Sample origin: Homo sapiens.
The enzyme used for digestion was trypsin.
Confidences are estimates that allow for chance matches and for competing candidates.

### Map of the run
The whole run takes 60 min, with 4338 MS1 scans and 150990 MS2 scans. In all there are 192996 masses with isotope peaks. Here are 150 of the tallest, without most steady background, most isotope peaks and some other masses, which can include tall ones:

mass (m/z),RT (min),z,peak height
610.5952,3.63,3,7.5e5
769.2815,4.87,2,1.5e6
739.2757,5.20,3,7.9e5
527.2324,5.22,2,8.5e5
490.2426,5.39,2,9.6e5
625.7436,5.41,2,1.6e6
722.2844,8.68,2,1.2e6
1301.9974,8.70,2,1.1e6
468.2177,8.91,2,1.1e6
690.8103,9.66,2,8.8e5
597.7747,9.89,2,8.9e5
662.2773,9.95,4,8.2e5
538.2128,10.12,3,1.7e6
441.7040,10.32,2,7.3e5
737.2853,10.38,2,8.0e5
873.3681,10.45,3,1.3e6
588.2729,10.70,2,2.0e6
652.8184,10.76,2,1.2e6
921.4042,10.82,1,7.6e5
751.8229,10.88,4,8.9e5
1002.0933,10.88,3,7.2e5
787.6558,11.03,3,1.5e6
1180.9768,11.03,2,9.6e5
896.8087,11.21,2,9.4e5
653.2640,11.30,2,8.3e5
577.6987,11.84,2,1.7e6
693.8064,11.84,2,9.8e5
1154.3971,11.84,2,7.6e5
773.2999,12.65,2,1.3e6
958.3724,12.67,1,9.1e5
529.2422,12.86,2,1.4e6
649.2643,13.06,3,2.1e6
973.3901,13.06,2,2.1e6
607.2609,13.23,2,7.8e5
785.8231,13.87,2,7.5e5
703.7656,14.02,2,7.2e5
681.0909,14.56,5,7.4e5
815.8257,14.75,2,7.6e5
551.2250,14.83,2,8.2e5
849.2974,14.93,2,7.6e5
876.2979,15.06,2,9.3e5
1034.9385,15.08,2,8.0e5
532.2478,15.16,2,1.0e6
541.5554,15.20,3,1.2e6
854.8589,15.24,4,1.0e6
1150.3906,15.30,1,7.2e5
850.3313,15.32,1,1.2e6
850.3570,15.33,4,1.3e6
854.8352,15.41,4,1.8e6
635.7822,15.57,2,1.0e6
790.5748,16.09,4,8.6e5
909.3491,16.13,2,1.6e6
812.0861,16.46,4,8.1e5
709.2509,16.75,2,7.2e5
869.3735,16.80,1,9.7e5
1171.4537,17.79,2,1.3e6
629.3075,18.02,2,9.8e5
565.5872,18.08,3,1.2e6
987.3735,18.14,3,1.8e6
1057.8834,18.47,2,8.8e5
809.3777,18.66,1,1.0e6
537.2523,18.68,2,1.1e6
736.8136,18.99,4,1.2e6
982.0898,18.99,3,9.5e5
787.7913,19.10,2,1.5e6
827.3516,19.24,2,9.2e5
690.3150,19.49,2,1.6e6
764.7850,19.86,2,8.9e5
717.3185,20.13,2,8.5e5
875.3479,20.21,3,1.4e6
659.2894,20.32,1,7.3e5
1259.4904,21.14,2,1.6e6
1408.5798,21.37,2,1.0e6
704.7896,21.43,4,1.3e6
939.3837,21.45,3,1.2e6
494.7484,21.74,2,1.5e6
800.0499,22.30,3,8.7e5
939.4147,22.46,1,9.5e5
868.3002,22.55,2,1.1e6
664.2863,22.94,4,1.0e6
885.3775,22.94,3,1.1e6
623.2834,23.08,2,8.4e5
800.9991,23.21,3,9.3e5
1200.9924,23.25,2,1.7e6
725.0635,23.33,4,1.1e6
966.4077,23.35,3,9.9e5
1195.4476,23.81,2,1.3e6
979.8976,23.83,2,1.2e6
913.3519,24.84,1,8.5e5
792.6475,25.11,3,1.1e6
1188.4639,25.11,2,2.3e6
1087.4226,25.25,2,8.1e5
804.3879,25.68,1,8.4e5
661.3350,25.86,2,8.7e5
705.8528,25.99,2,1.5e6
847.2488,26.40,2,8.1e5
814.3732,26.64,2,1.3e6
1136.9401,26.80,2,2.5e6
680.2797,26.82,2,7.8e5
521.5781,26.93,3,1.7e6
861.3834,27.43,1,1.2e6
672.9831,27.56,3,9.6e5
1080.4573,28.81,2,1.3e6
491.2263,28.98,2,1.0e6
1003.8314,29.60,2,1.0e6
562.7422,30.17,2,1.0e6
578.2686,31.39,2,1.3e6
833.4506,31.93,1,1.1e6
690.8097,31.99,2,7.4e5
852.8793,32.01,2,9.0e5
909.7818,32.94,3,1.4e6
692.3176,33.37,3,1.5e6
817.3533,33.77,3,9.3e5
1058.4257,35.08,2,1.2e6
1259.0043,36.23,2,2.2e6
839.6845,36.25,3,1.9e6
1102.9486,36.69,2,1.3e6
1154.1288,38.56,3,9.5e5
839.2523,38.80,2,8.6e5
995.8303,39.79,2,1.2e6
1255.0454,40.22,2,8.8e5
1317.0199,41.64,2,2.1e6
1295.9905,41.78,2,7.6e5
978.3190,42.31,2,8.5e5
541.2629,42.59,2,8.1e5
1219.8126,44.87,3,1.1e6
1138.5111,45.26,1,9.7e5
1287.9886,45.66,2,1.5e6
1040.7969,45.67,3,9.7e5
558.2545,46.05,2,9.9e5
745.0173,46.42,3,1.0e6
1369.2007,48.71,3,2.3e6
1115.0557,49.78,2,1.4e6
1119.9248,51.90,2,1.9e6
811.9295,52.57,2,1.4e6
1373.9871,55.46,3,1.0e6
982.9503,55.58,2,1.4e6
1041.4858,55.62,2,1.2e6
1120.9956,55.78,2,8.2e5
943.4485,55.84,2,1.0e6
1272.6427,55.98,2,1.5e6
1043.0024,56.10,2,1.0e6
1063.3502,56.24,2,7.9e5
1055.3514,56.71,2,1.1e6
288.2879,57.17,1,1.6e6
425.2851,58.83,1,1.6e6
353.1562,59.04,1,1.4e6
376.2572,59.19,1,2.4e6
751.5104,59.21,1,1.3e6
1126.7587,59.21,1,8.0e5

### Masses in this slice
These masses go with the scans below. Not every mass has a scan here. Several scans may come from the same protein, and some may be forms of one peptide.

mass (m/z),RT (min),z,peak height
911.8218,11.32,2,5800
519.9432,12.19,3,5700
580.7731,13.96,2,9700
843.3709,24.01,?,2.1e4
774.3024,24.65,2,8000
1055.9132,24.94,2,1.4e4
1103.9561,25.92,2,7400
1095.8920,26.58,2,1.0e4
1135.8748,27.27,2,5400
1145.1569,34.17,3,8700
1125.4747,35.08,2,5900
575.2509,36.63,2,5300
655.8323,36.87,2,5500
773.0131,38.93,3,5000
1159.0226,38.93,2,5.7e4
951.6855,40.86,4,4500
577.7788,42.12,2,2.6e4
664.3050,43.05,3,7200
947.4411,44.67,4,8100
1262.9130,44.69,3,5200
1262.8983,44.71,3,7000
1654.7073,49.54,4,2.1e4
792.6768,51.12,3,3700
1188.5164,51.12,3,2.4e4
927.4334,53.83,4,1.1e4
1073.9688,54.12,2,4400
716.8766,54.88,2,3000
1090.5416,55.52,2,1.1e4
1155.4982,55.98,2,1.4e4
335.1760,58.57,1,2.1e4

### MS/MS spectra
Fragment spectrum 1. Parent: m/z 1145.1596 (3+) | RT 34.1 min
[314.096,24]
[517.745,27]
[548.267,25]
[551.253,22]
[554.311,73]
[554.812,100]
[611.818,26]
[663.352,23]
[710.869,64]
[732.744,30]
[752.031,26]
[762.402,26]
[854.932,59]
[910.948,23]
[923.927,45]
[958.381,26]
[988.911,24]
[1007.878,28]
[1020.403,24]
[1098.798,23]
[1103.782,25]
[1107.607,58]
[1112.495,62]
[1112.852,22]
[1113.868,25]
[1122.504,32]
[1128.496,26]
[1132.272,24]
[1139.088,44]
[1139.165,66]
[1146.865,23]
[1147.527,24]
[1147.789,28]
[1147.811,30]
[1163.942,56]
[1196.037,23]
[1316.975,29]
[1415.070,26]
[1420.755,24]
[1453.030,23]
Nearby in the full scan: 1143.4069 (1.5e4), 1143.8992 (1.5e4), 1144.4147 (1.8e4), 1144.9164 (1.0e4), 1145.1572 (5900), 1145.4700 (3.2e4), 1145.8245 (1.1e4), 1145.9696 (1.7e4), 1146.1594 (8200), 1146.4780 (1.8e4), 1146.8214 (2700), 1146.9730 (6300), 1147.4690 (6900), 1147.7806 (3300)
Peak annotations:
* 554.31 = y11++
* 554.81 = y11++ M+1
* 611.82 = y12++
* 710.87 = y14++
* 958.38 = b17-H3PO4++
* 1107.61 = y11
* 1112.50 = prec-H3PO4+++
* 1139.17 = prec-H2O+++
* 1163.94 = b20++
* 1420.76 = y14
* 1453.03 = b26++
Candidate peptides:
1. GERPTMQEQEDSEEGET(ph)PTDPSAAHDGIVIK, 25%
2. GERPTMQEQEDS(ph)EEGETPTDPSAAHDGIVIK, 25%
3. GERPT(ph)MQEQEDSEEGETPTDPSAAHDGIVIK, 10%
The peaks do not settle the modification site.
From: Zinc finger protein 777 (ZNF777, Q9ULD5), if the peptide is right

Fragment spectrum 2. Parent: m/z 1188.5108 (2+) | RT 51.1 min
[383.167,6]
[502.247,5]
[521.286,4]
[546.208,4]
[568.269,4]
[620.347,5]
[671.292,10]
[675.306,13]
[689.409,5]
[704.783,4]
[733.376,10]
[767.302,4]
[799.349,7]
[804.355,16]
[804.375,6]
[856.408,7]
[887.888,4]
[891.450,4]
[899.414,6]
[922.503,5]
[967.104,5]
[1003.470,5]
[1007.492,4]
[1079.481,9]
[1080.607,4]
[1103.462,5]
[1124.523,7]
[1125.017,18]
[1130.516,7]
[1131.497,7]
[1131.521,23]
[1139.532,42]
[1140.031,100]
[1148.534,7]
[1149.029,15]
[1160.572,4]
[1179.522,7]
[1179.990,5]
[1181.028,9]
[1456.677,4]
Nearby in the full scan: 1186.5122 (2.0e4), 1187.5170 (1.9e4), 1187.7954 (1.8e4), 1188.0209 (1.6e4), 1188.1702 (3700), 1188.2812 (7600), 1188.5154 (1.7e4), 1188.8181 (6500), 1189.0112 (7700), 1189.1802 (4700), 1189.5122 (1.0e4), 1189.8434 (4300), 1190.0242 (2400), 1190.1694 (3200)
Peak annotations:
* 671.29 = b5
* 675.31 = y5
* 799.35 = b6
* 804.36 = y6
* 1103.46 = y9
* 1139.53 = prec-H3PO4++
* 1140.03 = prec-H3PO4++ M+1
* 1179.52 = prec-H2O++
* 1179.99 = prec-NH3++
Candidate peptides:
1. RS(ph)SFLQVFNNSPDESSYYR, 45%
2. RSS(ph)FLQVFNNSPDESSYYR, 40%
The peaks do not settle the modification site.
From: Protein transport protein Sec23A (SEC23A, Q15436)

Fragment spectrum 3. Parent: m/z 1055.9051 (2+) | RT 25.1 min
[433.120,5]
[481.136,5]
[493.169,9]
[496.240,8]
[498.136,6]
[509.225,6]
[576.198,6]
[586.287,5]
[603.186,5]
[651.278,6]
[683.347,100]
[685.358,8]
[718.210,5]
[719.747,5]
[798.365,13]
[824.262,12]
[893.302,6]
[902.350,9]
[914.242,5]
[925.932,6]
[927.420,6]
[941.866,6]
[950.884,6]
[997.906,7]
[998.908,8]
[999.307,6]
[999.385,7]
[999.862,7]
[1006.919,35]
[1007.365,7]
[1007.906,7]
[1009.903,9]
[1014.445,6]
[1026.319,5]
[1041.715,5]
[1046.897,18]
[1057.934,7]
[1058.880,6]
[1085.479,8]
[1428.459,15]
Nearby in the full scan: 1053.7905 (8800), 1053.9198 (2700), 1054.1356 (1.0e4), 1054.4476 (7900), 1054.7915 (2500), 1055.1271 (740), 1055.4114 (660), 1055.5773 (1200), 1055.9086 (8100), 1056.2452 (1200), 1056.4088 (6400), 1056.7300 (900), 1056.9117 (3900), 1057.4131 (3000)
Peak annotations:
* 433.12 = int DDSD
* 493.17 = b4
* 496.24 = b5-H3PO4
* 576.20 = b5-H2O
* 586.29 = y6
* 683.35 = y7
* 798.37 = y8
* 824.26 = b7
* 893.30 = b8-H2O
* 927.42 = y9
* 999.39 = y19++
* 1006.92 = prec-H3PO4++
* 1014.45 = y10
* 1026.32 = b9
* 1046.90 = prec-H2O++
* 1085.48 = y11
* 1428.46 = b13
Candidate peptides:
1. LPS(ph)DTDDSDASEDPGPGAER, 60%
2. LPSDT(ph)DDSDASEDPGPGAER, 25%
3. LPSDTDDS(ph)DASEDPGPGAER, 10%
The peaks do not settle the modification site.
From: 18S rRNA aminocarboxypropyltransferase (TSR3, Q9UJK0)

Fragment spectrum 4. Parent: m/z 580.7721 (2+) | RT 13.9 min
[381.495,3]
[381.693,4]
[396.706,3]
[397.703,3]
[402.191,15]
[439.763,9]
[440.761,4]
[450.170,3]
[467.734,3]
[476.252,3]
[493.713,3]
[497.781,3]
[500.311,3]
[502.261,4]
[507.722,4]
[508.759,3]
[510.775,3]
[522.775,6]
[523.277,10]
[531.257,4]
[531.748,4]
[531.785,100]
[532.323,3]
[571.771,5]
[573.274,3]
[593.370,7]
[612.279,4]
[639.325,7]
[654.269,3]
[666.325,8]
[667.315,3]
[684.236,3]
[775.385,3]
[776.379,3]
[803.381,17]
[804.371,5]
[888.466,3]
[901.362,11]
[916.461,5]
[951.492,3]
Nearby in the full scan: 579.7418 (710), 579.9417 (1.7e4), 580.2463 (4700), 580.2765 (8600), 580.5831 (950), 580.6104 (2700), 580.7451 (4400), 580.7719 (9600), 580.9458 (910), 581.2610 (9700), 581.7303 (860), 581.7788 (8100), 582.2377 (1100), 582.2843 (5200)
Peak annotations:
* 402.19 = b7-H3PO4++
* 439.76 = y7++
* 507.72 = b8++
* 531.79 = prec-H3PO4++
* 571.77 = prec-H2O++
* 593.37 = y5
* 666.33 = b6-H3PO4
* 803.38 = b7-H3PO4
* 901.36 = b7
* 916.46 = b8-H3PO4
Candidate peptides:
1. S(ph)DERPVHIK, 80%
From: E3 ubiquitin-protein ligase TRIM33 (TRIM33, Q9UPN9), if the peptide is right

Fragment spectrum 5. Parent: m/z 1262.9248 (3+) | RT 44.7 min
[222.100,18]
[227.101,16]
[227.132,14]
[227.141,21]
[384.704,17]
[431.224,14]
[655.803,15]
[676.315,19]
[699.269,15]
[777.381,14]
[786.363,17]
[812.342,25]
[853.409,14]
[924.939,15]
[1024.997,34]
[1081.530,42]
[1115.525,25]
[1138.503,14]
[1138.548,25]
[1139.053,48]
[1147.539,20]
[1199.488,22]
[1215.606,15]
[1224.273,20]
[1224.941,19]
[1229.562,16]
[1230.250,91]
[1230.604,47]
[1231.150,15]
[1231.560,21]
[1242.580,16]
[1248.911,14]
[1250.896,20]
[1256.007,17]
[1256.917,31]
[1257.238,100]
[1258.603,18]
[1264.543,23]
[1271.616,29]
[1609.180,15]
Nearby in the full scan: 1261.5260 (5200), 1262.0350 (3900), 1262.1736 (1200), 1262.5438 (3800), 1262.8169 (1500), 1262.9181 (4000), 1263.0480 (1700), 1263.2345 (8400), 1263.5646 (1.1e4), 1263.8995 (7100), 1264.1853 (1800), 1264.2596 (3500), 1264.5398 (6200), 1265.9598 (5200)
Peak annotations:
* 676.32 = y6
* 777.38 = y7
* 812.34 = b8
* 1147.54 = y11
* 1230.25 = prec-H3PO4+++
* 1256.92 = prec-H2O+++
* 1257.24 = prec-NH3+++
* 1271.62 = b25-H3PO4++
Candidate peptides:
1. (pyro)-QHSNPGHAGPFPVVSVHNTTINPTS(ph)PTTATMANANR, 45%
2. (pyro)-QHSNPGHAGPFPVVS(ph)VHNTTINPTSPTTATMANANR, 5%
The peaks do not settle the modification site.
From: E3 ubiquitin-protein ligase TRIM33 (TRIM33, Q9UPN9), if the peptide is right

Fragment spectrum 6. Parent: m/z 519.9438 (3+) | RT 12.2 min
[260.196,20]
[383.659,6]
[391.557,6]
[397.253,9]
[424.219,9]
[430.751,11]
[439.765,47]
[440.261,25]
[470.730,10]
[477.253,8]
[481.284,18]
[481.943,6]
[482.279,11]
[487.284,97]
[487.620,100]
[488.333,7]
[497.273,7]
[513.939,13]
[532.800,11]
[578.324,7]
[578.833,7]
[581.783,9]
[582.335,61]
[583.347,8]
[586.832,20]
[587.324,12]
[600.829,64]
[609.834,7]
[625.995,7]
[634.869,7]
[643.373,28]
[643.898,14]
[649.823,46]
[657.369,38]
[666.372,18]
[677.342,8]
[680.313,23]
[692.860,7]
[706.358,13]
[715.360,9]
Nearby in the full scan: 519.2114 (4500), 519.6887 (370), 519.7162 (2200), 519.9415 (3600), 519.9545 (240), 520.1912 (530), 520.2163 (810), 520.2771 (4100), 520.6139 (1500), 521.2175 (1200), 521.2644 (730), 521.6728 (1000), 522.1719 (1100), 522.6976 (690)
Peak annotations:
* 260.20 = y2
* 397.25 = y3
* 430.75 = y7-H2O++
* 439.77 = y7++
* 487.28 = prec-H3PO4+++
* 487.62 = prec-H3PO4+++ M+1
* 497.27 = y8++
* 513.94 = prec-H2O+++
* 582.34 = b5-H3PO4
* 600.83 = b10-H3PO4++
* 649.82 = b10++
* 657.37 = b11-H3PO4++
* 680.31 = b5
* 692.86 = y11-NH3++
* 706.36 = b11++
Candidate peptides:
1. RLKS(ph)DERPVHIK, 90%
From: E3 ubiquitin-protein ligase TRIM33 (TRIM33, Q9UPN9)

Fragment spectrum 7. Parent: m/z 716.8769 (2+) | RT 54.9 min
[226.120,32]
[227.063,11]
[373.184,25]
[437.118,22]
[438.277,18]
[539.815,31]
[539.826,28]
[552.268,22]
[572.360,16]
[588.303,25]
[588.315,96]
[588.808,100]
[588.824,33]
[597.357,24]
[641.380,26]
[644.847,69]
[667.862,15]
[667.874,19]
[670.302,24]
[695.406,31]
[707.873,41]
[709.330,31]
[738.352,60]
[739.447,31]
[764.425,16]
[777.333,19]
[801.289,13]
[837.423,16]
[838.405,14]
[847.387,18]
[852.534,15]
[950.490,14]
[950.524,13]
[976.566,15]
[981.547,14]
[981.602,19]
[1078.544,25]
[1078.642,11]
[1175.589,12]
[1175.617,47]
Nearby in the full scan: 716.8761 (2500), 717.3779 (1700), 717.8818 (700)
Peak annotations:
* 588.32 = y10++
* 644.85 = y11++
* 695.41 = b7
* 707.87 = prec-H2O++
* 738.35 = y6
* 739.45 = y7-H3PO4
* 764.43 = b8-H3PO4
* 837.42 = y7
* 852.53 = y8-H3PO4
* 1175.62 = y10
Candidate peptides:
1. GSLPQLVS(ph)PIVSR, 75%
2. GSLPQLVSPIVS(ph)R, 20%
The peaks do not settle the modification site.
From: Multiple PDZ domain protein (MPDZ, O75970)

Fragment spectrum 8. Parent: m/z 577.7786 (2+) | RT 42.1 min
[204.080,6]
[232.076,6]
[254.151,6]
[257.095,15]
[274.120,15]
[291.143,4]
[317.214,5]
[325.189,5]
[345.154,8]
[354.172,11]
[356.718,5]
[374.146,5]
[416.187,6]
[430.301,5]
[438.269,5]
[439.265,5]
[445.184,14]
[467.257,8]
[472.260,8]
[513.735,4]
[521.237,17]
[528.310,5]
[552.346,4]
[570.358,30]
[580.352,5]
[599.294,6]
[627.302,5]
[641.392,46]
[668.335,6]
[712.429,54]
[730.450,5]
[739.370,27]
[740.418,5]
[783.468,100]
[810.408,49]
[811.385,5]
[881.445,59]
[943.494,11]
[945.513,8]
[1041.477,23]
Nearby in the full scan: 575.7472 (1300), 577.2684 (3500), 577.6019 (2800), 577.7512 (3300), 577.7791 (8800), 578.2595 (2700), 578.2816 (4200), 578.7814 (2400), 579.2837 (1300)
Peak annotations:
* 204.08 = int C(cam)A-CO
* 232.08 = int C(cam)A
* 274.12 = b2
* 317.21 = y3
* 345.15 = b3
* 356.72 = y8-H3PO4++
* 374.15 = int C(cam)AAA
* 430.30 = y4
* 521.24 = y10++
* 570.36 = y6-H3PO4
* 641.39 = y7-H3PO4
* 668.34 = y6
* 712.43 = y8-H3PO4
* 739.37 = y7
* 783.47 = y9-H3PO4
* 810.41 = y8
* 881.45 = y9
* 943.49 = y10-H3PO4
* 1041.48 = y10
Candidate peptides:
1. LC(cam)AAAAS(ph)ILGK, 99%
From: D-dopachrome decarboxylase (DDT, P30046) (or a close relative)

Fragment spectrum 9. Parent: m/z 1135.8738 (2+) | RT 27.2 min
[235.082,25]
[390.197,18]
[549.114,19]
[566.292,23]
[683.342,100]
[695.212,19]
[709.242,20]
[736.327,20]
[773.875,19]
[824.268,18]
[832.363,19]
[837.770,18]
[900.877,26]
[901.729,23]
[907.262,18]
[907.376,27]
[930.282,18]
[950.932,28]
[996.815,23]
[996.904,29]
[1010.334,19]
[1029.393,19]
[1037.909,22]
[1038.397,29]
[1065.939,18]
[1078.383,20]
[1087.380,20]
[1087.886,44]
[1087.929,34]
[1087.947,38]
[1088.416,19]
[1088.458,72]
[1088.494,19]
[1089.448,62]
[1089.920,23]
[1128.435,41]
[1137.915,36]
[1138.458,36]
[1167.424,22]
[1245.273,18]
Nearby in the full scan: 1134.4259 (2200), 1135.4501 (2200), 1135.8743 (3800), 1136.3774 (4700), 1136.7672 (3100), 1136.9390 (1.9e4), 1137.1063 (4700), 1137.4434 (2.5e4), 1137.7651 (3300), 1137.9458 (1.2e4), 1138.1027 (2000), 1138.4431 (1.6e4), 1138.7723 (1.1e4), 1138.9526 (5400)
Peak annotations:
* 683.34 = y7
* 709.24 = b6
* 824.27 = b7
Candidate peptides:
1. LPS(ph)DTDDS(ph)DAS(ph)EDPGPGAER, 20%
2. LPSDT(ph)DDS(ph)DAS(ph)EDPGPGAER, 10%
The peaks do not settle the modification site.
From: 18S rRNA aminocarboxypropyltransferase (TSR3, Q9UJK0), if the peptide is right

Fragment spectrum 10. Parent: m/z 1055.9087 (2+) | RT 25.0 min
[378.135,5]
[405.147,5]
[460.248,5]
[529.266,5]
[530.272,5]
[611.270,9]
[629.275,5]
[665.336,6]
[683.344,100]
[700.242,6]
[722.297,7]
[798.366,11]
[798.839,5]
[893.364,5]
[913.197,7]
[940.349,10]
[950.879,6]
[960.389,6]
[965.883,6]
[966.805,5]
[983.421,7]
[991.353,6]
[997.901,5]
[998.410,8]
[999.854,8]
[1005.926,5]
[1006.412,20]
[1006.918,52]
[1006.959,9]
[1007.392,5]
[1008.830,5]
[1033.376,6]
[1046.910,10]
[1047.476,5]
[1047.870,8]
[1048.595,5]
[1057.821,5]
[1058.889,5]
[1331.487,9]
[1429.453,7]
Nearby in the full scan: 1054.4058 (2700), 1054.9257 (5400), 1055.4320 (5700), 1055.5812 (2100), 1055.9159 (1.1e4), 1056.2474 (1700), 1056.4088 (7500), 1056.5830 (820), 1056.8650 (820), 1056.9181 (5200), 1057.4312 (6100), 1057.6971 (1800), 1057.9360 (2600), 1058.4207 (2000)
Peak annotations:
* 529.27 = y5
* 611.27 = b6-H2O
* 629.28 = b6
* 665.34 = y7-H2O
* 683.34 = y7
* 798.37 = y8
* 1006.92 = prec-H3PO4++
* 1046.91 = prec-H2O++
Candidate peptides:
1. LPSDTDDSDAS(ph)EDPGPGAER, 45%
2. LPSDTDDS(ph)DASEDPGPGAER, 15%
The peaks do not settle the modification site.
From: 18S rRNA aminocarboxypropyltransferase (TSR3, Q9UJK0), if the peptide is right

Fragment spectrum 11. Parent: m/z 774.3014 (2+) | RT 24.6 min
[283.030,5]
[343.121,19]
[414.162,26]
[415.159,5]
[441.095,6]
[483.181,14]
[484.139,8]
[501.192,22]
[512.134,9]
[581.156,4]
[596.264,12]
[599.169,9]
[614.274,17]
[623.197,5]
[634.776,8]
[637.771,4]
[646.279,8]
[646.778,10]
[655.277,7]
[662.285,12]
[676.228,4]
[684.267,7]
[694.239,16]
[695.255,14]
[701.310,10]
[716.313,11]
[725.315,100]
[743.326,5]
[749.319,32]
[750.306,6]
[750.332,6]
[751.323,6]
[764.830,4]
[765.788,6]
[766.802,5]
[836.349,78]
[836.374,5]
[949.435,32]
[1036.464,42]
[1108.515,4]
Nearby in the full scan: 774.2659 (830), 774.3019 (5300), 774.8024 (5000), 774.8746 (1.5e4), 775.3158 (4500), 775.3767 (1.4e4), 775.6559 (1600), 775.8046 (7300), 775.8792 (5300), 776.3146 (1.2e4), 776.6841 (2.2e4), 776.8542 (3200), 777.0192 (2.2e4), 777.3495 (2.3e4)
Peak annotations:
* 283.03 = int S(ph)D
* 343.12 = b4-H3PO4
* 414.16 = b5-H3PO4
* 441.10 = b4
* 484.14 = a5
* 501.19 = b6-H3PO4
* 512.13 = b5
* 581.16 = b6-H2O
* 599.17 = b6
* 614.27 = b7-H3PO4
* 634.78 = b14-H3PO4++
* 646.28 = y13-H3PO4++
* 646.78 = y13-H3PO4++ M+1
* 662.29 = y6
* 694.24 = b7-H2O
* 701.31 = b8-H3PO4
* 725.32 = prec-H3PO4++
* 749.32 = y7
* 765.79 = prec-NH3++
* 836.35 = y8
* 949.44 = y9
* 1036.46 = y10
Candidate peptides:
1. SAS(ph)DASISSGTHGQY, 85%
2. S(ph)ASDASISSGTHGQY, 15%
The peaks do not settle the modification site.
From: Synaptojanin-2 (SYNJ2, O15056)

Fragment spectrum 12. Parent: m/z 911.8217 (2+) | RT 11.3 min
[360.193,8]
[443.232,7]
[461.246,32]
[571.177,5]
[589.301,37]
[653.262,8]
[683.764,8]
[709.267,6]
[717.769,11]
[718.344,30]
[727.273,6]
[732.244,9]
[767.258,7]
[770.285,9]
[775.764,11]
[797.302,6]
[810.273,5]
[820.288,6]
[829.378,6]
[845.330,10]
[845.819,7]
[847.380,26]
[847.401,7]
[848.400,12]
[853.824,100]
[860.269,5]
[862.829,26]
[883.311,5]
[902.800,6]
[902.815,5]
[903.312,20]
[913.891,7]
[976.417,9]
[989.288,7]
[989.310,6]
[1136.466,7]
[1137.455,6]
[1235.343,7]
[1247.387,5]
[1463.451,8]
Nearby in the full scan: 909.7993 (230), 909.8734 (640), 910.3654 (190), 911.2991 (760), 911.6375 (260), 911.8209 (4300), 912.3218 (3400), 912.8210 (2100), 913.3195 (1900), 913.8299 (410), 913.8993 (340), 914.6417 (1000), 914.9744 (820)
Peak annotations:
* 360.19 = y3
* 443.23 = y4-H2O
* 461.25 = y4
* 589.30 = y5
* 718.34 = y6
* 732.24 = y11++
* 767.26 = y12-NH3++
* 770.29 = y13-H3PO4++
* 775.76 = y12++
* 810.27 = y13-H2O++
* 829.38 = y7-H2O
* 847.38 = y7
* 862.83 = prec-H3PO4++
* 883.31 = y15++
* 902.82 = prec-H2O++
* 903.31 = prec-NH3++
* 976.42 = y8
* 1136.47 = y9
* 1463.45 = b13
Candidate peptides:
1. GGASSS(ph)C(cam)C(cam)EEEQTQGR, 75%
2. GGASS(ph)SC(cam)C(cam)EEEQTQGR, 20%
The peaks do not settle the modification site.
From: 18S rRNA aminocarboxypropyltransferase (TSR3, Q9UJK0)

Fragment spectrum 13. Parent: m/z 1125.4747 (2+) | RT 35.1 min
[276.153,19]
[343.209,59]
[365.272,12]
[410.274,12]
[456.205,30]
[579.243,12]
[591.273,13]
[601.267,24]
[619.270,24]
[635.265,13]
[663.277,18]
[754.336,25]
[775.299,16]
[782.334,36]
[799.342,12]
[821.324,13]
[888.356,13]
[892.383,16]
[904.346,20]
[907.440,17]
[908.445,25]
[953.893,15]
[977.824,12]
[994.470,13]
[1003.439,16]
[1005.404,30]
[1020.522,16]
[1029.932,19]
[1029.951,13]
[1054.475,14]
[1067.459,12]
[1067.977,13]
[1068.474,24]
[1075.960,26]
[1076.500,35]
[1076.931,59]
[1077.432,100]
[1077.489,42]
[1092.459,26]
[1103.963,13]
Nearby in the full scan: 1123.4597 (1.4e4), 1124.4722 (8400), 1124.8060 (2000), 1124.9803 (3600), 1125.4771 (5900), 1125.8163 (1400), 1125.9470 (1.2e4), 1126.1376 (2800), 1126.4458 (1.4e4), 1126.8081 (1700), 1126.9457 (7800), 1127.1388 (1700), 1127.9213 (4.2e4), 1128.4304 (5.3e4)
Peak annotations:
* 343.21 = y3
* 456.21 = b4
* 591.27 = a5
* 601.27 = b5-H2O
* 619.27 = b5
* 754.34 = a6
* 782.33 = b6
* 821.32 = y7
* 892.38 = b7-H2O
* 907.44 = y9-H3PO4
* 994.47 = y10-H3PO4
* 1005.40 = y9
* 1076.50 = prec-H3PO4++
* 1092.46 = y10
Candidate peptides:
1. TPEQYYQTFSPSSSHS(ph)PAR, 75%
2. TPEQYYQTFSPSSS(ph)HSPAR, 10%
3. TPEQYYQTFSPSS(ph)SHSPAR, 5%
The peaks do not settle the modification site.
From: Retinoic acid-induced protein 1 (RAI1, Q7Z5J4)

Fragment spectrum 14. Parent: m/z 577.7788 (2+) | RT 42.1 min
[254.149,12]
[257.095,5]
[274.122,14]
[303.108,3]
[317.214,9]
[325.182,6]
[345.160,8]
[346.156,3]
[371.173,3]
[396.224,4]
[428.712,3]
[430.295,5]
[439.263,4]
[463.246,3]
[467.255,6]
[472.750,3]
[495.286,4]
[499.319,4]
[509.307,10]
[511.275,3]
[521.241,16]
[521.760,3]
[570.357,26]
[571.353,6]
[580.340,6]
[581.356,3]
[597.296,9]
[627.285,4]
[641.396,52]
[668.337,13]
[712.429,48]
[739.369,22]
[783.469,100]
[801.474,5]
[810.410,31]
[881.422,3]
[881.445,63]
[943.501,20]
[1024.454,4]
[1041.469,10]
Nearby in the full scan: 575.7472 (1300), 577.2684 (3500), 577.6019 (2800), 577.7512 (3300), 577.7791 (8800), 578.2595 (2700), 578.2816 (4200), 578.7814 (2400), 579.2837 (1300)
Same precursor as scan 8 and at about the same time. Shared peaks include that scan's y3, y4, y6, y7, y8, y9, y10 and y10++.
Peak annotations:
* 274.12 = b2
* 317.21 = y3
* 345.16 = b3
* 430.30 = y4
* 499.32 = y5-H3PO4
* 521.24 = y10++
* 570.36 = y6-H3PO4
* 597.30 = y5
* 627.29 = b7-H3PO4
* 641.40 = y7-H3PO4
* 668.34 = y6
* 712.43 = y8-H3PO4
* 739.37 = y7
* 783.47 = y9-H3PO4
* 810.41 = y8
* 881.45 = y9
* 943.50 = y10-H3PO4
* 1024.45 = y10-NH3
* 1041.47 = y10
Candidate peptides:
1. LC(cam)AAAAS(ph)ILGK, 99%
From: D-dopachrome decarboxylase (DDT, P30046) (or a close relative)

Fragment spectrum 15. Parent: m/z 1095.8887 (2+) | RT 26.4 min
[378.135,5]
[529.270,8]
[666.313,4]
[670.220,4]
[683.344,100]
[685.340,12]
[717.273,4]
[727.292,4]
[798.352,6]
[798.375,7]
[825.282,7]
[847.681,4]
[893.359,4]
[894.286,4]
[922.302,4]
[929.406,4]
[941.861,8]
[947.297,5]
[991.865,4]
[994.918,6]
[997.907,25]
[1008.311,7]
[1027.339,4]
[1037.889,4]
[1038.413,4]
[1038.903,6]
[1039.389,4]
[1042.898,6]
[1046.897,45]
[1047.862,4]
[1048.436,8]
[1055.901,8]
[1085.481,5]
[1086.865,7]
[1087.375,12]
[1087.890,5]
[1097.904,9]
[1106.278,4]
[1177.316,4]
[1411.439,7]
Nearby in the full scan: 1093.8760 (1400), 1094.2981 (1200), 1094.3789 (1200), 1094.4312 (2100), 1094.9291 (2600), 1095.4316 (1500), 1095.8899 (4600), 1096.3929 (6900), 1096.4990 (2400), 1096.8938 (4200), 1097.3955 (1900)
Peak annotations:
* 529.27 = y5
* 666.31 = y7-NH3
* 683.34 = y7
* 798.38 = y8
* 1008.31 = b9-H3PO4
* 1046.90 = prec-H3PO4++
* 1085.48 = y11
* 1086.87 = prec-H2O++
* 1087.38 = prec-NH3++
* 1106.28 = b9
* 1177.32 = b10
Candidate peptides:
1. LPS(ph)DTDDS(ph)DASEDPGPGAER, 40%
2. LPSDT(ph)DDS(ph)DASEDPGPGAER, 40%
3. LPS(ph)DT(ph)DDSDASEDPGPGAER, 5%
The peaks do not settle the modification site.
From: 18S rRNA aminocarboxypropyltransferase (TSR3, Q9UJK0)

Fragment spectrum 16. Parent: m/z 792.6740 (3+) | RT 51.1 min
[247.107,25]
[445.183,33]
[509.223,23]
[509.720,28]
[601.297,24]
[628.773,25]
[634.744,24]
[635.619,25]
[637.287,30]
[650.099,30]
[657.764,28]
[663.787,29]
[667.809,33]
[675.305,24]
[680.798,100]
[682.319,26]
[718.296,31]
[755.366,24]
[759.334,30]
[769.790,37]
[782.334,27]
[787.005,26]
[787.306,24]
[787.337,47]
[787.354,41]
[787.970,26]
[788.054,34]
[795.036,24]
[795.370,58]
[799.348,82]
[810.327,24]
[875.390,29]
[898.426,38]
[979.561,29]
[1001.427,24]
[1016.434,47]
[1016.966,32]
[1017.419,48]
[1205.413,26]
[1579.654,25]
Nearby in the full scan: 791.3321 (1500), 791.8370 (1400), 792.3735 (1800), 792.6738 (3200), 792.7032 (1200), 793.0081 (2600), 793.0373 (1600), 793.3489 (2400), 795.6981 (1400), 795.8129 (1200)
Peak annotations:
* 628.77 = b10-NH3++
* 637.29 = b10++
* 657.76 = y11-NH3++
* 675.31 = y5
* 680.80 = b11++
* 782.33 = b6-NH3
* 787.01 = prec-NH3+++
* 787.34 = y6-NH3
* 799.35 = b6
* 898.43 = b7
* 1016.43 = y8
Candidate peptides:
1. RSS(ph)FLQVFNNSPDESSYYR, 45%
2. RS(ph)SFLQVFNNSPDESSYYR, 40%
The peaks do not settle the modification site.
From: Protein transport protein Sec23A (SEC23A, Q15436)

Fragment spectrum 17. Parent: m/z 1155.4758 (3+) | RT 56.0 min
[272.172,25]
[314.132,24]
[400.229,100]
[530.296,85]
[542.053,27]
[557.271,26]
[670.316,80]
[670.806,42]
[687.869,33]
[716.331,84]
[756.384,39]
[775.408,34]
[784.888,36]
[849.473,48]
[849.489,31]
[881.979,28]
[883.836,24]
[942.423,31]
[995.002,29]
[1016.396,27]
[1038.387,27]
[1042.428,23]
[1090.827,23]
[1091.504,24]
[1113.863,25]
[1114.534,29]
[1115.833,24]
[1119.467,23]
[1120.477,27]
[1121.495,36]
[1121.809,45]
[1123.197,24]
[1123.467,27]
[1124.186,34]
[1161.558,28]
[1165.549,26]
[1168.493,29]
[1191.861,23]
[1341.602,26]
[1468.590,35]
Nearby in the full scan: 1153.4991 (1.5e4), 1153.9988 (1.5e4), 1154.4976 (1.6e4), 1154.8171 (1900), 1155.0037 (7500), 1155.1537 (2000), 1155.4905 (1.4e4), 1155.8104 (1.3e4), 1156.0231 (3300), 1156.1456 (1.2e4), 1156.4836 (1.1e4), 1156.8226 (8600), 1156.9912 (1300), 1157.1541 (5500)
Peak annotations:
* 272.17 = y2
* 400.23 = y3
* 530.30 = b5
* 756.38 = b7
* 775.41 = y6
Candidate peptides:
1. TFAPLPEFEQEEDDGEVTEDS(ph)DEDFIQPR, 35%
2. TFAPLPEFEQEEDDGEVT(ph)EDSDEDFIQPR, 25%
The peaks do not settle the modification site.
From: E3 ubiquitin-protein ligase TRIM33 (TRIM33, Q9UPN9), if the peptide is right

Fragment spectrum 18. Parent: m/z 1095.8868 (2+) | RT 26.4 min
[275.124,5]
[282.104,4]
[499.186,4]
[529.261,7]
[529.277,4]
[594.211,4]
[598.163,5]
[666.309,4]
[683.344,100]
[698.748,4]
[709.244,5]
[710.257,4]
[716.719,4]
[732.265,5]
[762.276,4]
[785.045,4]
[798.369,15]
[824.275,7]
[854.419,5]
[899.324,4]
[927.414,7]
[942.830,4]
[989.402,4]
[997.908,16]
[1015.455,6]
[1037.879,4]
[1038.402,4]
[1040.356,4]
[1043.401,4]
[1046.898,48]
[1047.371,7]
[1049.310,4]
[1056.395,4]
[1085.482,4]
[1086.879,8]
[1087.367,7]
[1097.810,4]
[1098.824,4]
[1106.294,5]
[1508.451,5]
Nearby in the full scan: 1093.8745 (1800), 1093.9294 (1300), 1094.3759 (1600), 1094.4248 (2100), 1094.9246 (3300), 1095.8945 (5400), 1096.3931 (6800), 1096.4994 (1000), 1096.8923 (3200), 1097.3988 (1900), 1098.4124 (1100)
Peak annotations:
* 529.28 = y5
* 594.21 = b5
* 666.31 = y7-NH3
* 683.34 = y7
* 709.24 = b6
* 798.37 = y8
* 824.28 = b7
* 927.41 = y9
* 1046.90 = prec-H3PO4++
* 1085.48 = y11
* 1086.88 = prec-H2O++
* 1087.37 = prec-NH3++
* 1106.29 = b9
* 1508.45 = b13
Candidate peptides:
1. LPS(ph)DTDDS(ph)DASEDPGPGAER, 65%
2. LPSDT(ph)DDS(ph)DASEDPGPGAER, 20%
The peaks do not settle the modification site.
From: 18S rRNA aminocarboxypropyltransferase (TSR3, Q9UJK0)

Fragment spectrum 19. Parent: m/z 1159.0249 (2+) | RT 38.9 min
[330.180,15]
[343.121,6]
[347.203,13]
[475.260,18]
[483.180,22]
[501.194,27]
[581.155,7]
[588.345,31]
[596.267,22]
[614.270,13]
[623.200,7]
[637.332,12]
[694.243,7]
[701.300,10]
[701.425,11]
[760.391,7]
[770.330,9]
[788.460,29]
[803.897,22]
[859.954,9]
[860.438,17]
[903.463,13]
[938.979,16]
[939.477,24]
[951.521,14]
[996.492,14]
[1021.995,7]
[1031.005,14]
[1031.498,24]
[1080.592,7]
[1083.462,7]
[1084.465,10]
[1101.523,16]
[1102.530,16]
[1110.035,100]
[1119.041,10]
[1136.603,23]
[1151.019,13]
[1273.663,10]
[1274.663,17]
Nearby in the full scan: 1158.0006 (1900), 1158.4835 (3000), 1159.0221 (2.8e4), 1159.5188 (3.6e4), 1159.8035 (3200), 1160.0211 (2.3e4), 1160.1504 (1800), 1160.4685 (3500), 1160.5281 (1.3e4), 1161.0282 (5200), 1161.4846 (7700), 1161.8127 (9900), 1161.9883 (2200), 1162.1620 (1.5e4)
Peak annotations:
* 330.18 = y3-NH3
* 343.12 = b4-H3PO4
* 347.20 = y3
* 475.26 = y4
* 501.19 = b6-H3PO4
* 581.16 = b6-H2O
* 588.35 = y5
* 614.27 = b7-H3PO4
* 637.33 = y11++
* 694.24 = b7-H2O
* 701.30 = b8-H3PO4
* 701.43 = y6
* 788.46 = y7
* 903.46 = y17++
* 938.98 = y18++
* 939.48 = y18++ M+1
* 951.52 = y8
* 996.49 = y19++
* 1031.01 = y20-H3PO4++
* 1031.50 = y20-H3PO4++ M+1
* 1083.46 = b12-H3PO4
* 1084.47 = b12-H3PO4 M+1
* 1110.04 = prec-H3PO4++
* 1136.60 = y10
* 1273.66 = y11
Candidate peptides:
1. SAS(ph)DASISSGTHGQYSILQTAR, 95%
From: Synaptojanin-2 (SYNJ2, O15056)

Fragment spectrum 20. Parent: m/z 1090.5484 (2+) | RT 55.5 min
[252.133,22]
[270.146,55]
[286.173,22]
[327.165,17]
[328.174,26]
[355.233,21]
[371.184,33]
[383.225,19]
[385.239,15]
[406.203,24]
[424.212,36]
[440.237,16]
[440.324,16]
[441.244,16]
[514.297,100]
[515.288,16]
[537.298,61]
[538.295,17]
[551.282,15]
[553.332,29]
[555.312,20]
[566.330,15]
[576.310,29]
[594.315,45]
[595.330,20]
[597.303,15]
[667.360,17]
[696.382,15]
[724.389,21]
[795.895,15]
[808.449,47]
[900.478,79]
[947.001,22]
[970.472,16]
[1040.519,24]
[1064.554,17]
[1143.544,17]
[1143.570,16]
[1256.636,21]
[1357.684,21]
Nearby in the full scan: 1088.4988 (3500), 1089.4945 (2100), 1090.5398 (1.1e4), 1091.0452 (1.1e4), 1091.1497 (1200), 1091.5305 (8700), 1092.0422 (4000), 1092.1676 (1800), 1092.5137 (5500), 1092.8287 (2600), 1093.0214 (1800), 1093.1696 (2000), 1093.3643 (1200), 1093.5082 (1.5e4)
Peak annotations:
* 252.13 = b3-H2O
* 270.15 = b3
* 355.23 = int ALGI
* 424.21 = b5-H2O
* 514.30 = y4
* 537.30 = b6-H2O
* 553.33 = int PTALGI
* 555.31 = b6
* 594.32 = b7-H2O
* 808.45 = b9-H2O
* 900.48 = y8
* 1143.57 = y11-H3PO4
* 1256.64 = y12-H3PO4
* 1357.68 = y13-H3PO4
Candidate peptides:
1. TAPTALGITLSSS(ph)PTSTPELR, 50%
2. TAPTALGITLS(ph)SSPTSTPELR, 25%
3. TAPTALGITLSS(ph)SPTSTPELR, 15%
The peaks do not settle the modification site.
From: Multiple PDZ domain protein (MPDZ, O75970)

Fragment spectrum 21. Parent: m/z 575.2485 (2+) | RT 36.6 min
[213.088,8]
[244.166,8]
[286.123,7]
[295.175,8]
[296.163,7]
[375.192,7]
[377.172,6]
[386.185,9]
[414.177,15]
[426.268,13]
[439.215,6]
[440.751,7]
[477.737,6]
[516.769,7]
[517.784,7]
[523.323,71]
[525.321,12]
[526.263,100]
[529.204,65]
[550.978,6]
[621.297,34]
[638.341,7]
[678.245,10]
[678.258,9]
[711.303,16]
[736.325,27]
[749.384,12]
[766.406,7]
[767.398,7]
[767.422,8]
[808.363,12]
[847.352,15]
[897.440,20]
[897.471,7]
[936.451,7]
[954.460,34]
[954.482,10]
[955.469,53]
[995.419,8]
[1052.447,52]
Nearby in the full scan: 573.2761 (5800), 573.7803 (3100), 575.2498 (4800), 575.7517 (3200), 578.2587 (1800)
Peak annotations:
* 213.09 = int DP
* 244.17 = y2
* 286.12 = b3
* 386.19 = a4
* 414.18 = b4
* 426.27 = y4-H3PO4
* 477.74 = y9-H3PO4++
* 523.32 = y5-H3PO4
* 526.26 = prec-H3PO4++
* 529.20 = b5
* 621.30 = y5
* 638.34 = y6-H3PO4
* 736.33 = y6
* 766.41 = y7-H3PO4
* 808.36 = b8-H3PO4
* 847.35 = y7-NH3
* 897.44 = y8-H3PO4
* 954.48 = y9-H3PO4
* 995.42 = y8
* 1052.45 = y9
Candidate peptides:
1. PGMQDPLS(ph)PK, 99%
From: Retinoic acid-induced protein 1 (RAI1, Q7Z5J4)

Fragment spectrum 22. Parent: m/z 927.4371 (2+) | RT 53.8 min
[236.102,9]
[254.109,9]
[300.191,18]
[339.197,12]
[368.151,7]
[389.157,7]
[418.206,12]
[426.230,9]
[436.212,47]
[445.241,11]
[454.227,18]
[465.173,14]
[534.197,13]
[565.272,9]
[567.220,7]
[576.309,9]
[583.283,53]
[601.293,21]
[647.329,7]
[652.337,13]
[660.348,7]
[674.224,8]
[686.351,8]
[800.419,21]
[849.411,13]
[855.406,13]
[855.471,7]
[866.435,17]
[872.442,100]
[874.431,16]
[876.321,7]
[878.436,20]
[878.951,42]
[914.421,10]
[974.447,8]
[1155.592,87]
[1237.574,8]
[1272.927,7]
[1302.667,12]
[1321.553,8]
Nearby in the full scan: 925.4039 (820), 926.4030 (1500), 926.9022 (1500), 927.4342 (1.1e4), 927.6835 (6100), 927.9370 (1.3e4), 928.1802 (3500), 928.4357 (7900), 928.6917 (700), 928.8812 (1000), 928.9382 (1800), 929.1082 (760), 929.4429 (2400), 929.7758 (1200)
Peak annotations:
* 254.11 = b3-H3PO4
* 445.24 = int PLSF
* 454.23 = b5-H3PO4
* 465.17 = b4
* 534.20 = b5-H2O
* 601.29 = b6-H3PO4
* 647.33 = y5
* 686.35 = y12-H2O++
* 800.42 = y14++
* 872.44 = y7
* 878.44 = prec-H3PO4++
* 1155.59 = y10
* 1302.67 = y11
Candidate peptides:
1. SS(ph)PLSFPSVPQEETLR, 60%
2. S(ph)SPLSFPSVPQEETLR, 30%
The peaks do not settle the modification site.
From: Zinc finger protein 777 (ZNF777, Q9ULD5)

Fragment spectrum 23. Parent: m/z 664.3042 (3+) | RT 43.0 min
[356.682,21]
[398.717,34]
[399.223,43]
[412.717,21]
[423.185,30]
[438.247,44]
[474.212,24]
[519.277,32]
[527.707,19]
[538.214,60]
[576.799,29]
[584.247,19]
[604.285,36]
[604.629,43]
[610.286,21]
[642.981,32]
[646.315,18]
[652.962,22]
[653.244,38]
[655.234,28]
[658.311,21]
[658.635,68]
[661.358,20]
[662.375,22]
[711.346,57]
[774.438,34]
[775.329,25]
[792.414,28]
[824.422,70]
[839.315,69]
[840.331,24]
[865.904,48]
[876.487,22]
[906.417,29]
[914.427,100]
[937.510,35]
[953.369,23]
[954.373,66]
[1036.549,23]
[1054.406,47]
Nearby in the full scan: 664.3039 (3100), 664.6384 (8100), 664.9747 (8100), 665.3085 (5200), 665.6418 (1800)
Peak annotations:
* 412.72 = b6++
* 527.71 = y9++
* 584.25 = y10++
* 658.31 = prec-H2O+++
* 658.64 = prec-NH3+++
* 824.42 = b6
* 914.43 = y15++
* 937.51 = b7
* 1054.41 = y9
Candidate peptides:
1. YYQQLKLEGPGEQET(ph)K, 55%
From: Equilibrative nucleoside transporter 1 (SLC29A1, Q99808), if the peptide is right

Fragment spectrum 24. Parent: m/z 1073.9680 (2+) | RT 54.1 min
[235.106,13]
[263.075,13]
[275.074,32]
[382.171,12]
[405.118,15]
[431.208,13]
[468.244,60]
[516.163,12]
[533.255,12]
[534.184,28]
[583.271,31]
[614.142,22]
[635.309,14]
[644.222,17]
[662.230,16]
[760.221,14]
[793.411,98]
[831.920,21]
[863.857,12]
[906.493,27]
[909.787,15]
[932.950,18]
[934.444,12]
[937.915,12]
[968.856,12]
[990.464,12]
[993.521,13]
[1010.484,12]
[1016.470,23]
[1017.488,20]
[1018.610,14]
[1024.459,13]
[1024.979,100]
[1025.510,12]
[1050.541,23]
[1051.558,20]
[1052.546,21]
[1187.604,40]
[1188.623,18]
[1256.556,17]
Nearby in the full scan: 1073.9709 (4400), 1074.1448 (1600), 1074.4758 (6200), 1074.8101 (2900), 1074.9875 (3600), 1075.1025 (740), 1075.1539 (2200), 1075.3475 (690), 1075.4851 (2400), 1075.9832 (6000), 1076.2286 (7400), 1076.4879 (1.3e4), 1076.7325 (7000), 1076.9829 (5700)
Peak annotations:
* 235.11 = int SF
* 468.24 = y4
* 534.18 = b5-H3PO4
* 583.27 = y5
* 614.14 = b5-H2O
* 662.23 = b6-H3PO4
* 760.22 = b6
* 793.41 = y7
* 831.92 = y15++
* 906.49 = y8
* 932.95 = y17++
* 990.46 = y18++
* 993.52 = y9
* 1024.98 = prec-H3PO4++
* 1050.54 = y10
* 1187.60 = y11
* 1256.56 = b12-H3PO4
Candidate peptides:
1. S(ph)DDSFQSLHGSLPLDSFSK, 95%
From: Retinoic acid-induced protein 1 (RAI1, Q7Z5J4)

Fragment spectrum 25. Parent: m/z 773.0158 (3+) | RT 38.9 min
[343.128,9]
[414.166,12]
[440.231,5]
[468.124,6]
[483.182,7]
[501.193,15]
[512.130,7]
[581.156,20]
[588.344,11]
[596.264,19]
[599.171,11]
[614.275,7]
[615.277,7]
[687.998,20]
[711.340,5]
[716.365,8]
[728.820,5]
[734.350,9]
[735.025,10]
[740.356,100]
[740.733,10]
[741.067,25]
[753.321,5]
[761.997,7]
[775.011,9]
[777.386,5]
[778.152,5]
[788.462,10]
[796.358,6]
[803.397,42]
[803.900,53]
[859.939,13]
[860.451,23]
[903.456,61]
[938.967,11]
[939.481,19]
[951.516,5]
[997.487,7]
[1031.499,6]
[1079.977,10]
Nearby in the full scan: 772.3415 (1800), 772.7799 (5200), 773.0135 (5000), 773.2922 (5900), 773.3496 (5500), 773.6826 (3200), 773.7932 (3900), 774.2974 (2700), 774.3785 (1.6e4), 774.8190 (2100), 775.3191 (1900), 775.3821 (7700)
Peak annotations:
* 343.13 = b4-H3PO4
* 414.17 = b5-H3PO4
* 501.19 = b6-H3PO4
* 512.13 = b5
* 581.16 = b6-H2O
* 588.34 = y5
* 599.17 = b6
* 614.28 = b7-H3PO4
* 716.37 = y13++
* 740.36 = prec-H3PO4+++
* 788.46 = y7
* 803.40 = y15++
* 803.90 = y15++ M+1
* 859.94 = y16++
* 903.46 = y17++
* 938.97 = y18++
* 951.52 = y8
* 1079.98 = y20++
Candidate peptides:
1. SAS(ph)DASISSGTHGQYSILQTAR, 50%
2. S(ph)ASDASISSGTHGQYSILQTAR, 40%
The peaks do not settle the modification site.
From: Synaptojanin-2 (SYNJ2, O15056)

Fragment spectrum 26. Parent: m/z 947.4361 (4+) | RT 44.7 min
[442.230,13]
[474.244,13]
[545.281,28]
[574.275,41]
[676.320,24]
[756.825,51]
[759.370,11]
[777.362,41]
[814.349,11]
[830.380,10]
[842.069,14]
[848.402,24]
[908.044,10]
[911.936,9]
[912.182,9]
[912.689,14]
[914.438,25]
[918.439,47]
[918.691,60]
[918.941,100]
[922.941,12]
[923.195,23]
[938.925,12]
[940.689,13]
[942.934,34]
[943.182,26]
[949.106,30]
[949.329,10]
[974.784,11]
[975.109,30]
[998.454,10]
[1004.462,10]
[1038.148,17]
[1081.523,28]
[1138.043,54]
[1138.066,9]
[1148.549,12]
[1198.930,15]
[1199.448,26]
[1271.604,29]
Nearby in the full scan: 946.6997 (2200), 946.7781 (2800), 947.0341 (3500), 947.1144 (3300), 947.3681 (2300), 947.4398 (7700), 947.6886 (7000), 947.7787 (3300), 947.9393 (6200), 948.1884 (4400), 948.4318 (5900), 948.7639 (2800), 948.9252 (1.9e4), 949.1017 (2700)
Peak annotations:
* 474.24 = y4
* 545.28 = y5
* 574.28 = y11++
* 676.32 = y6
* 756.83 = y14++
* 759.37 = y7-H2O
* 777.36 = y7
* 830.38 = y8-H2O
* 848.40 = y8
* 914.44 = b18-H2O++
* 922.94 = prec-H3PO4++++
* 923.20 = prec-H3PO4++++ M+1
* 942.93 = prec-H2O++++
* 943.18 = prec-NH3++++
* 1138.04 = b22++
* 1271.60 = b25-H3PO4++
Candidate peptides:
1. (pyro)-QHSNPGHAGPFPVVSVHNTTINPTS(ph)PTTATMANANR, 35%
2. (pyro)-QHS(ph)NPGHAGPFPVVSVHNTTINPTSPTTATMANANR, 20%
The peaks do not settle the modification site.
From: E3 ubiquitin-protein ligase TRIM33 (TRIM33, Q9UPN9), if the peptide is right

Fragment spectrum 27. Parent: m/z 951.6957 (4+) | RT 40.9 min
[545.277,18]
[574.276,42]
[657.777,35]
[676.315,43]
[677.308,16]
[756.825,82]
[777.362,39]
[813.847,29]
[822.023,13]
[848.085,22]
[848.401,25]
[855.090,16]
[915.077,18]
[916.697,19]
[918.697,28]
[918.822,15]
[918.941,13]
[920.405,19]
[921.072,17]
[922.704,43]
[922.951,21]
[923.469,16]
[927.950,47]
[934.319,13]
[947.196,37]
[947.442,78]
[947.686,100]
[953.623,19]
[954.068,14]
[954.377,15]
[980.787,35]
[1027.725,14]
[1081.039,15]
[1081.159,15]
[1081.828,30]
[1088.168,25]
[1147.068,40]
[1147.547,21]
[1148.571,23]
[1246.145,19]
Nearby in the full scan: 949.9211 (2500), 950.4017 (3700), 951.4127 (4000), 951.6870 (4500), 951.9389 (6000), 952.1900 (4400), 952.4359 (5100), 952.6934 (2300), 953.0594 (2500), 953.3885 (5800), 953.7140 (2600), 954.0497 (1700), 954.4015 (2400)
Peak annotations:
* 545.28 = y5
* 574.28 = y11++
* 657.78 = y12++
* 676.32 = y6
* 756.83 = y14++
* 777.36 = y7
* 813.85 = y15++
* 848.40 = y8
* 922.95 = b18-H2O++
* 947.20 = prec-H2O++++
* 947.44 = prec-NH3++++
* 947.69 = prec-NH3++++ M+1
* 1147.55 = y11
Candidate peptides:
1. QHSNPGHAGPFPVVSVHNTTINPTS(ph)PTTATMANANR, 55%
From: E3 ubiquitin-protein ligase TRIM33 (TRIM33, Q9UPN9), if the peptide is right

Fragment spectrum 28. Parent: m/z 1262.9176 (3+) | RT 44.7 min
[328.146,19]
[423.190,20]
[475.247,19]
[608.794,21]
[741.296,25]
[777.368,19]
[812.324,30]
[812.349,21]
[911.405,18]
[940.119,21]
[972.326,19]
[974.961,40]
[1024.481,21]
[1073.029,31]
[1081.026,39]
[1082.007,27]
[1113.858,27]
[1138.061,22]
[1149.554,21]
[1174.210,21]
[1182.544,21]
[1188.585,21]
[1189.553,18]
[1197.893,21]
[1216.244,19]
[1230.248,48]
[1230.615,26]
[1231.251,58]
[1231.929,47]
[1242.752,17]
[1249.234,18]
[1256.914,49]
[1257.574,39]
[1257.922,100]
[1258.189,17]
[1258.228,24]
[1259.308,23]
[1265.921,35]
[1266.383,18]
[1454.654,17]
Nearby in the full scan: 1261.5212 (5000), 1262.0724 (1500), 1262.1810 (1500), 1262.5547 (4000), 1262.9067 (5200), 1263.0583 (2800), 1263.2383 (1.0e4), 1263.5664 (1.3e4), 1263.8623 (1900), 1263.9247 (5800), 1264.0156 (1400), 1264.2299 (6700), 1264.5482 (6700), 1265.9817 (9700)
Peak annotations:
* 608.79 = y12-H3PO4++
* 741.30 = b7
* 777.37 = y7
* 812.35 = b8
* 1024.48 = b20++
* 1081.03 = b21++
* 1138.06 = b22++
* 1230.25 = prec-H3PO4+++
* 1256.91 = prec-H2O+++
Candidate peptides:
1. (pyro)-QHSNPGHAGPFPVVSVHNTTINPTS(ph)PTTATMANANR, 30%
2. (pyro)-QHSNPGHAGPFPVVSVHNTTINPTSPTT(ph)ATMANANR, 10%
3. (pyro)-QHSNPGHAGPFPVVSVHNTTINPTSPT(ph)TATMANANR, 10%
The peaks do not settle the modification site.
From: E3 ubiquitin-protein ligase TRIM33 (TRIM33, Q9UPN9), if the peptide is right

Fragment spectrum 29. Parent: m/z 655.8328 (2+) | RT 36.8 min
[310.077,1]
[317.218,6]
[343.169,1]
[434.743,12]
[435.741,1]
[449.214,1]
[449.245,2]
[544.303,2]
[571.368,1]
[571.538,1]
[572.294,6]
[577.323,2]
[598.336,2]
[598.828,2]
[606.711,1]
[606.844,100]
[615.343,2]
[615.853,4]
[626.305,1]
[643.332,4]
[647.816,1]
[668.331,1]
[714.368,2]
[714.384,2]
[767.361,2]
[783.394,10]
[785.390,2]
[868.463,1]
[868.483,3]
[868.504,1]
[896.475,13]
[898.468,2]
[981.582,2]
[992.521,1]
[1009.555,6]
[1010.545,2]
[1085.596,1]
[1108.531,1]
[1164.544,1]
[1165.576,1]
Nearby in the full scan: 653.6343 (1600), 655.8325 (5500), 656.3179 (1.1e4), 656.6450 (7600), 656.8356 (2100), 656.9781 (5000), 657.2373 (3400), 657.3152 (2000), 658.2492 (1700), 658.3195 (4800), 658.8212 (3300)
Peak annotations:
* 310.08 = int AAS(ph)
* 317.22 = y3
* 544.30 = a5
* 572.29 = b5
* 606.84 = prec-H3PO4++
* 626.31 = b6-NH3
* 643.33 = b6
* 668.33 = y6
* 714.37 = b7
* 783.39 = b8-H3PO4
* 896.48 = b9-H3PO4
* 1009.56 = b10-H3PO4
* 1164.54 = b11
Candidate peptides:
1. RLC(cam)AAAAS(ph)ILGK, 99%
From: D-dopachrome decarboxylase (DDT, P30046) (or a close relative)

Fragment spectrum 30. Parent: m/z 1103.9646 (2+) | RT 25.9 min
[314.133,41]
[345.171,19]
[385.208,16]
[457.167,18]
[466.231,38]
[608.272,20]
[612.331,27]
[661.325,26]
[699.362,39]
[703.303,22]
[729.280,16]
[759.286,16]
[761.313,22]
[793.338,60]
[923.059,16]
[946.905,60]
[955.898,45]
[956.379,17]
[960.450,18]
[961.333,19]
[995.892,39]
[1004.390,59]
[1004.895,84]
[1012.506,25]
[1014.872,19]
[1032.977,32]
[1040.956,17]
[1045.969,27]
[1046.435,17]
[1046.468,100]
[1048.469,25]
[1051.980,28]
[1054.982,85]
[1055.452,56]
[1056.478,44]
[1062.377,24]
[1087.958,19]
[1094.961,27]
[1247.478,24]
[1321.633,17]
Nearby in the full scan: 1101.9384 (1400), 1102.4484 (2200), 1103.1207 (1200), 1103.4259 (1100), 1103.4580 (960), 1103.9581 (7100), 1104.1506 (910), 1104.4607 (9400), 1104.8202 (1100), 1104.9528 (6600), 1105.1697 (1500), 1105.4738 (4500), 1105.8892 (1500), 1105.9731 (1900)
Peak annotations:
* 314.13 = int PES
* 466.23 = y4
* 612.33 = b6
* 699.36 = b7
* 793.34 = y7
* 1004.39 = y18++
* 1004.90 = y18++ M+1
* 1094.96 = prec-H2O++
* 1247.48 = y11
Candidate peptides:
1. AKPESVSTC(cam)SVTS(ph)PDDMSTK, 55%
2. AKPESVSTC(cam)S(ph)VTSPDDMSTK, 15%
3. AKPESVSTC(cam)SVT(ph)SPDDMSTK, 15%
The peaks do not settle the modification site.
From: Retinoic acid-induced protein 1 (RAI1, Q7Z5J4)

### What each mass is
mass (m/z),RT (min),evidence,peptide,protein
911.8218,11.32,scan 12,GGASSS(ph)C(cam)C(cam)EEEQTQGR (site uncertain),TSR3
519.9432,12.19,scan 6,RLKS(ph)DERPVHIK,TRIM33
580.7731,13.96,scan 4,S(ph)DERPVHIK (uncertain),"TRIM33, if the peptide is right"
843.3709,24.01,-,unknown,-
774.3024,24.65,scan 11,SAS(ph)DASISSGTHGQY (site uncertain),SYNJ2
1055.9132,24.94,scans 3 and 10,LPS(ph)DTDDSDASEDPGPGAER (site uncertain),TSR3
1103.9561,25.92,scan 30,AKPESVSTC(cam)SVTS(ph)PDDMSTK (site uncertain),RAI1
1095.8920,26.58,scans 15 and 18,LPS(ph)DTDDS(ph)DASEDPGPGAER (site uncertain),TSR3
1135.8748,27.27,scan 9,LPS(ph)DTDDS(ph)DAS(ph)EDPGPGAER (only a guess),"TSR3, if the peptide is right"
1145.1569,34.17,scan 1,GERPTMQEQEDSEEGET(ph)PTDPSAAHDGIVIK (only a guess),"ZNF777, if the peptide is right"
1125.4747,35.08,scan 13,TPEQYYQTFSPSSSHS(ph)PAR (site uncertain),RAI1
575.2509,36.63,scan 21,PGMQDPLS(ph)PK,RAI1
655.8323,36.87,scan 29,RLC(cam)AAAAS(ph)ILGK,DDT (or a close relative)
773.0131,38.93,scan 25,SAS(ph)DASISSGTHGQYSILQTAR (site uncertain),SYNJ2
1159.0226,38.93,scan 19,SAS(ph)DASISSGTHGQYSILQTAR,SYNJ2
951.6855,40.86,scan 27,QHSNPGHAGPFPVVSVHNTTINPTS(ph)PTTATMANANR (uncertain),"TRIM33, if the peptide is right"
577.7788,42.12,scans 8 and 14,LC(cam)AAAAS(ph)ILGK,DDT (or a close relative)
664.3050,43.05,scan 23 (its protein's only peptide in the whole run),YYQQLKLEGPGEQET(ph)K (uncertain),"SLC29A1, if the peptide is right (rests on one peptide)"
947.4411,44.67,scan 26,(pyro)-QHSNPGHAGPFPVVSVHNTTINPTS(ph)PTTATMANANR (only a guess),"TRIM33, if the peptide is right"
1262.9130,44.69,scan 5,(pyro)-QHSNPGHAGPFPVVSVHNTTINPTS(ph)PTTATMANANR (only a guess),"TRIM33, if the peptide is right"
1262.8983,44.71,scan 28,(pyro)-QHSNPGHAGPFPVVSVHNTTINPTS(ph)PTTATMANANR (only a guess),"TRIM33, if the peptide is right"
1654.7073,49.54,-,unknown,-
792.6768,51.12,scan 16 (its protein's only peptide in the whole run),RSS(ph)FLQVFNNSPDESSYYR (site uncertain),SEC23A (rests on one peptide)
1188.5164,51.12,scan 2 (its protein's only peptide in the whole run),RS(ph)SFLQVFNNSPDESSYYR (site uncertain),SEC23A (rests on one peptide)
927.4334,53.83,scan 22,SS(ph)PLSFPSVPQEETLR (site uncertain),ZNF777
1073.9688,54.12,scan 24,S(ph)DDSFQSLHGSLPLDSFSK,RAI1
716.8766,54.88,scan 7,GSLPQLVS(ph)PIVSR (site uncertain),MPDZ
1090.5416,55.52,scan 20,TAPTALGITLSSS(ph)PTSTPELR (site uncertain),MPDZ
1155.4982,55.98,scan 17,TFAPLPEFEQEEDDGEVTEDS(ph)DEDFIQPR (only a guess),"TRIM33, if the peptide is right"
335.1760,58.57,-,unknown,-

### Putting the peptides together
- Scans 3, 12, 15 and 18: 2 peptides of 18S rRNA aminocarboxypropyltransferase (TSR3, Q9UJK0). These scans cover residues 257-292 of its 312 residues. Scans 9 and 10 may belong here too.
- Scans 7 and 20: 2 peptides of Multiple PDZ domain protein (MPDZ, O75970). These scans cover residues 223-235 and 342-362 of its 2070 residues.
- Scans 8, 14 and 29: 2 peptides of D-dopachrome decarboxylase (DDT, P30046). These scans cover residues 22-33 of its 118 residues. Each could also come from a close relative.
- Scans 11, 19 and 25: 2 peptides of Synaptojanin-2 (SYNJ2, O15056). These scans cover residues 1122-1143 of its 1496 residues.
- Scans 13, 21, 24 and 30: 4 peptides of Retinoic acid-induced protein 1 (RAI1, Q7Z5J4). These scans cover residues 330-348, 548-586 and 885-894 of its 1906 residues.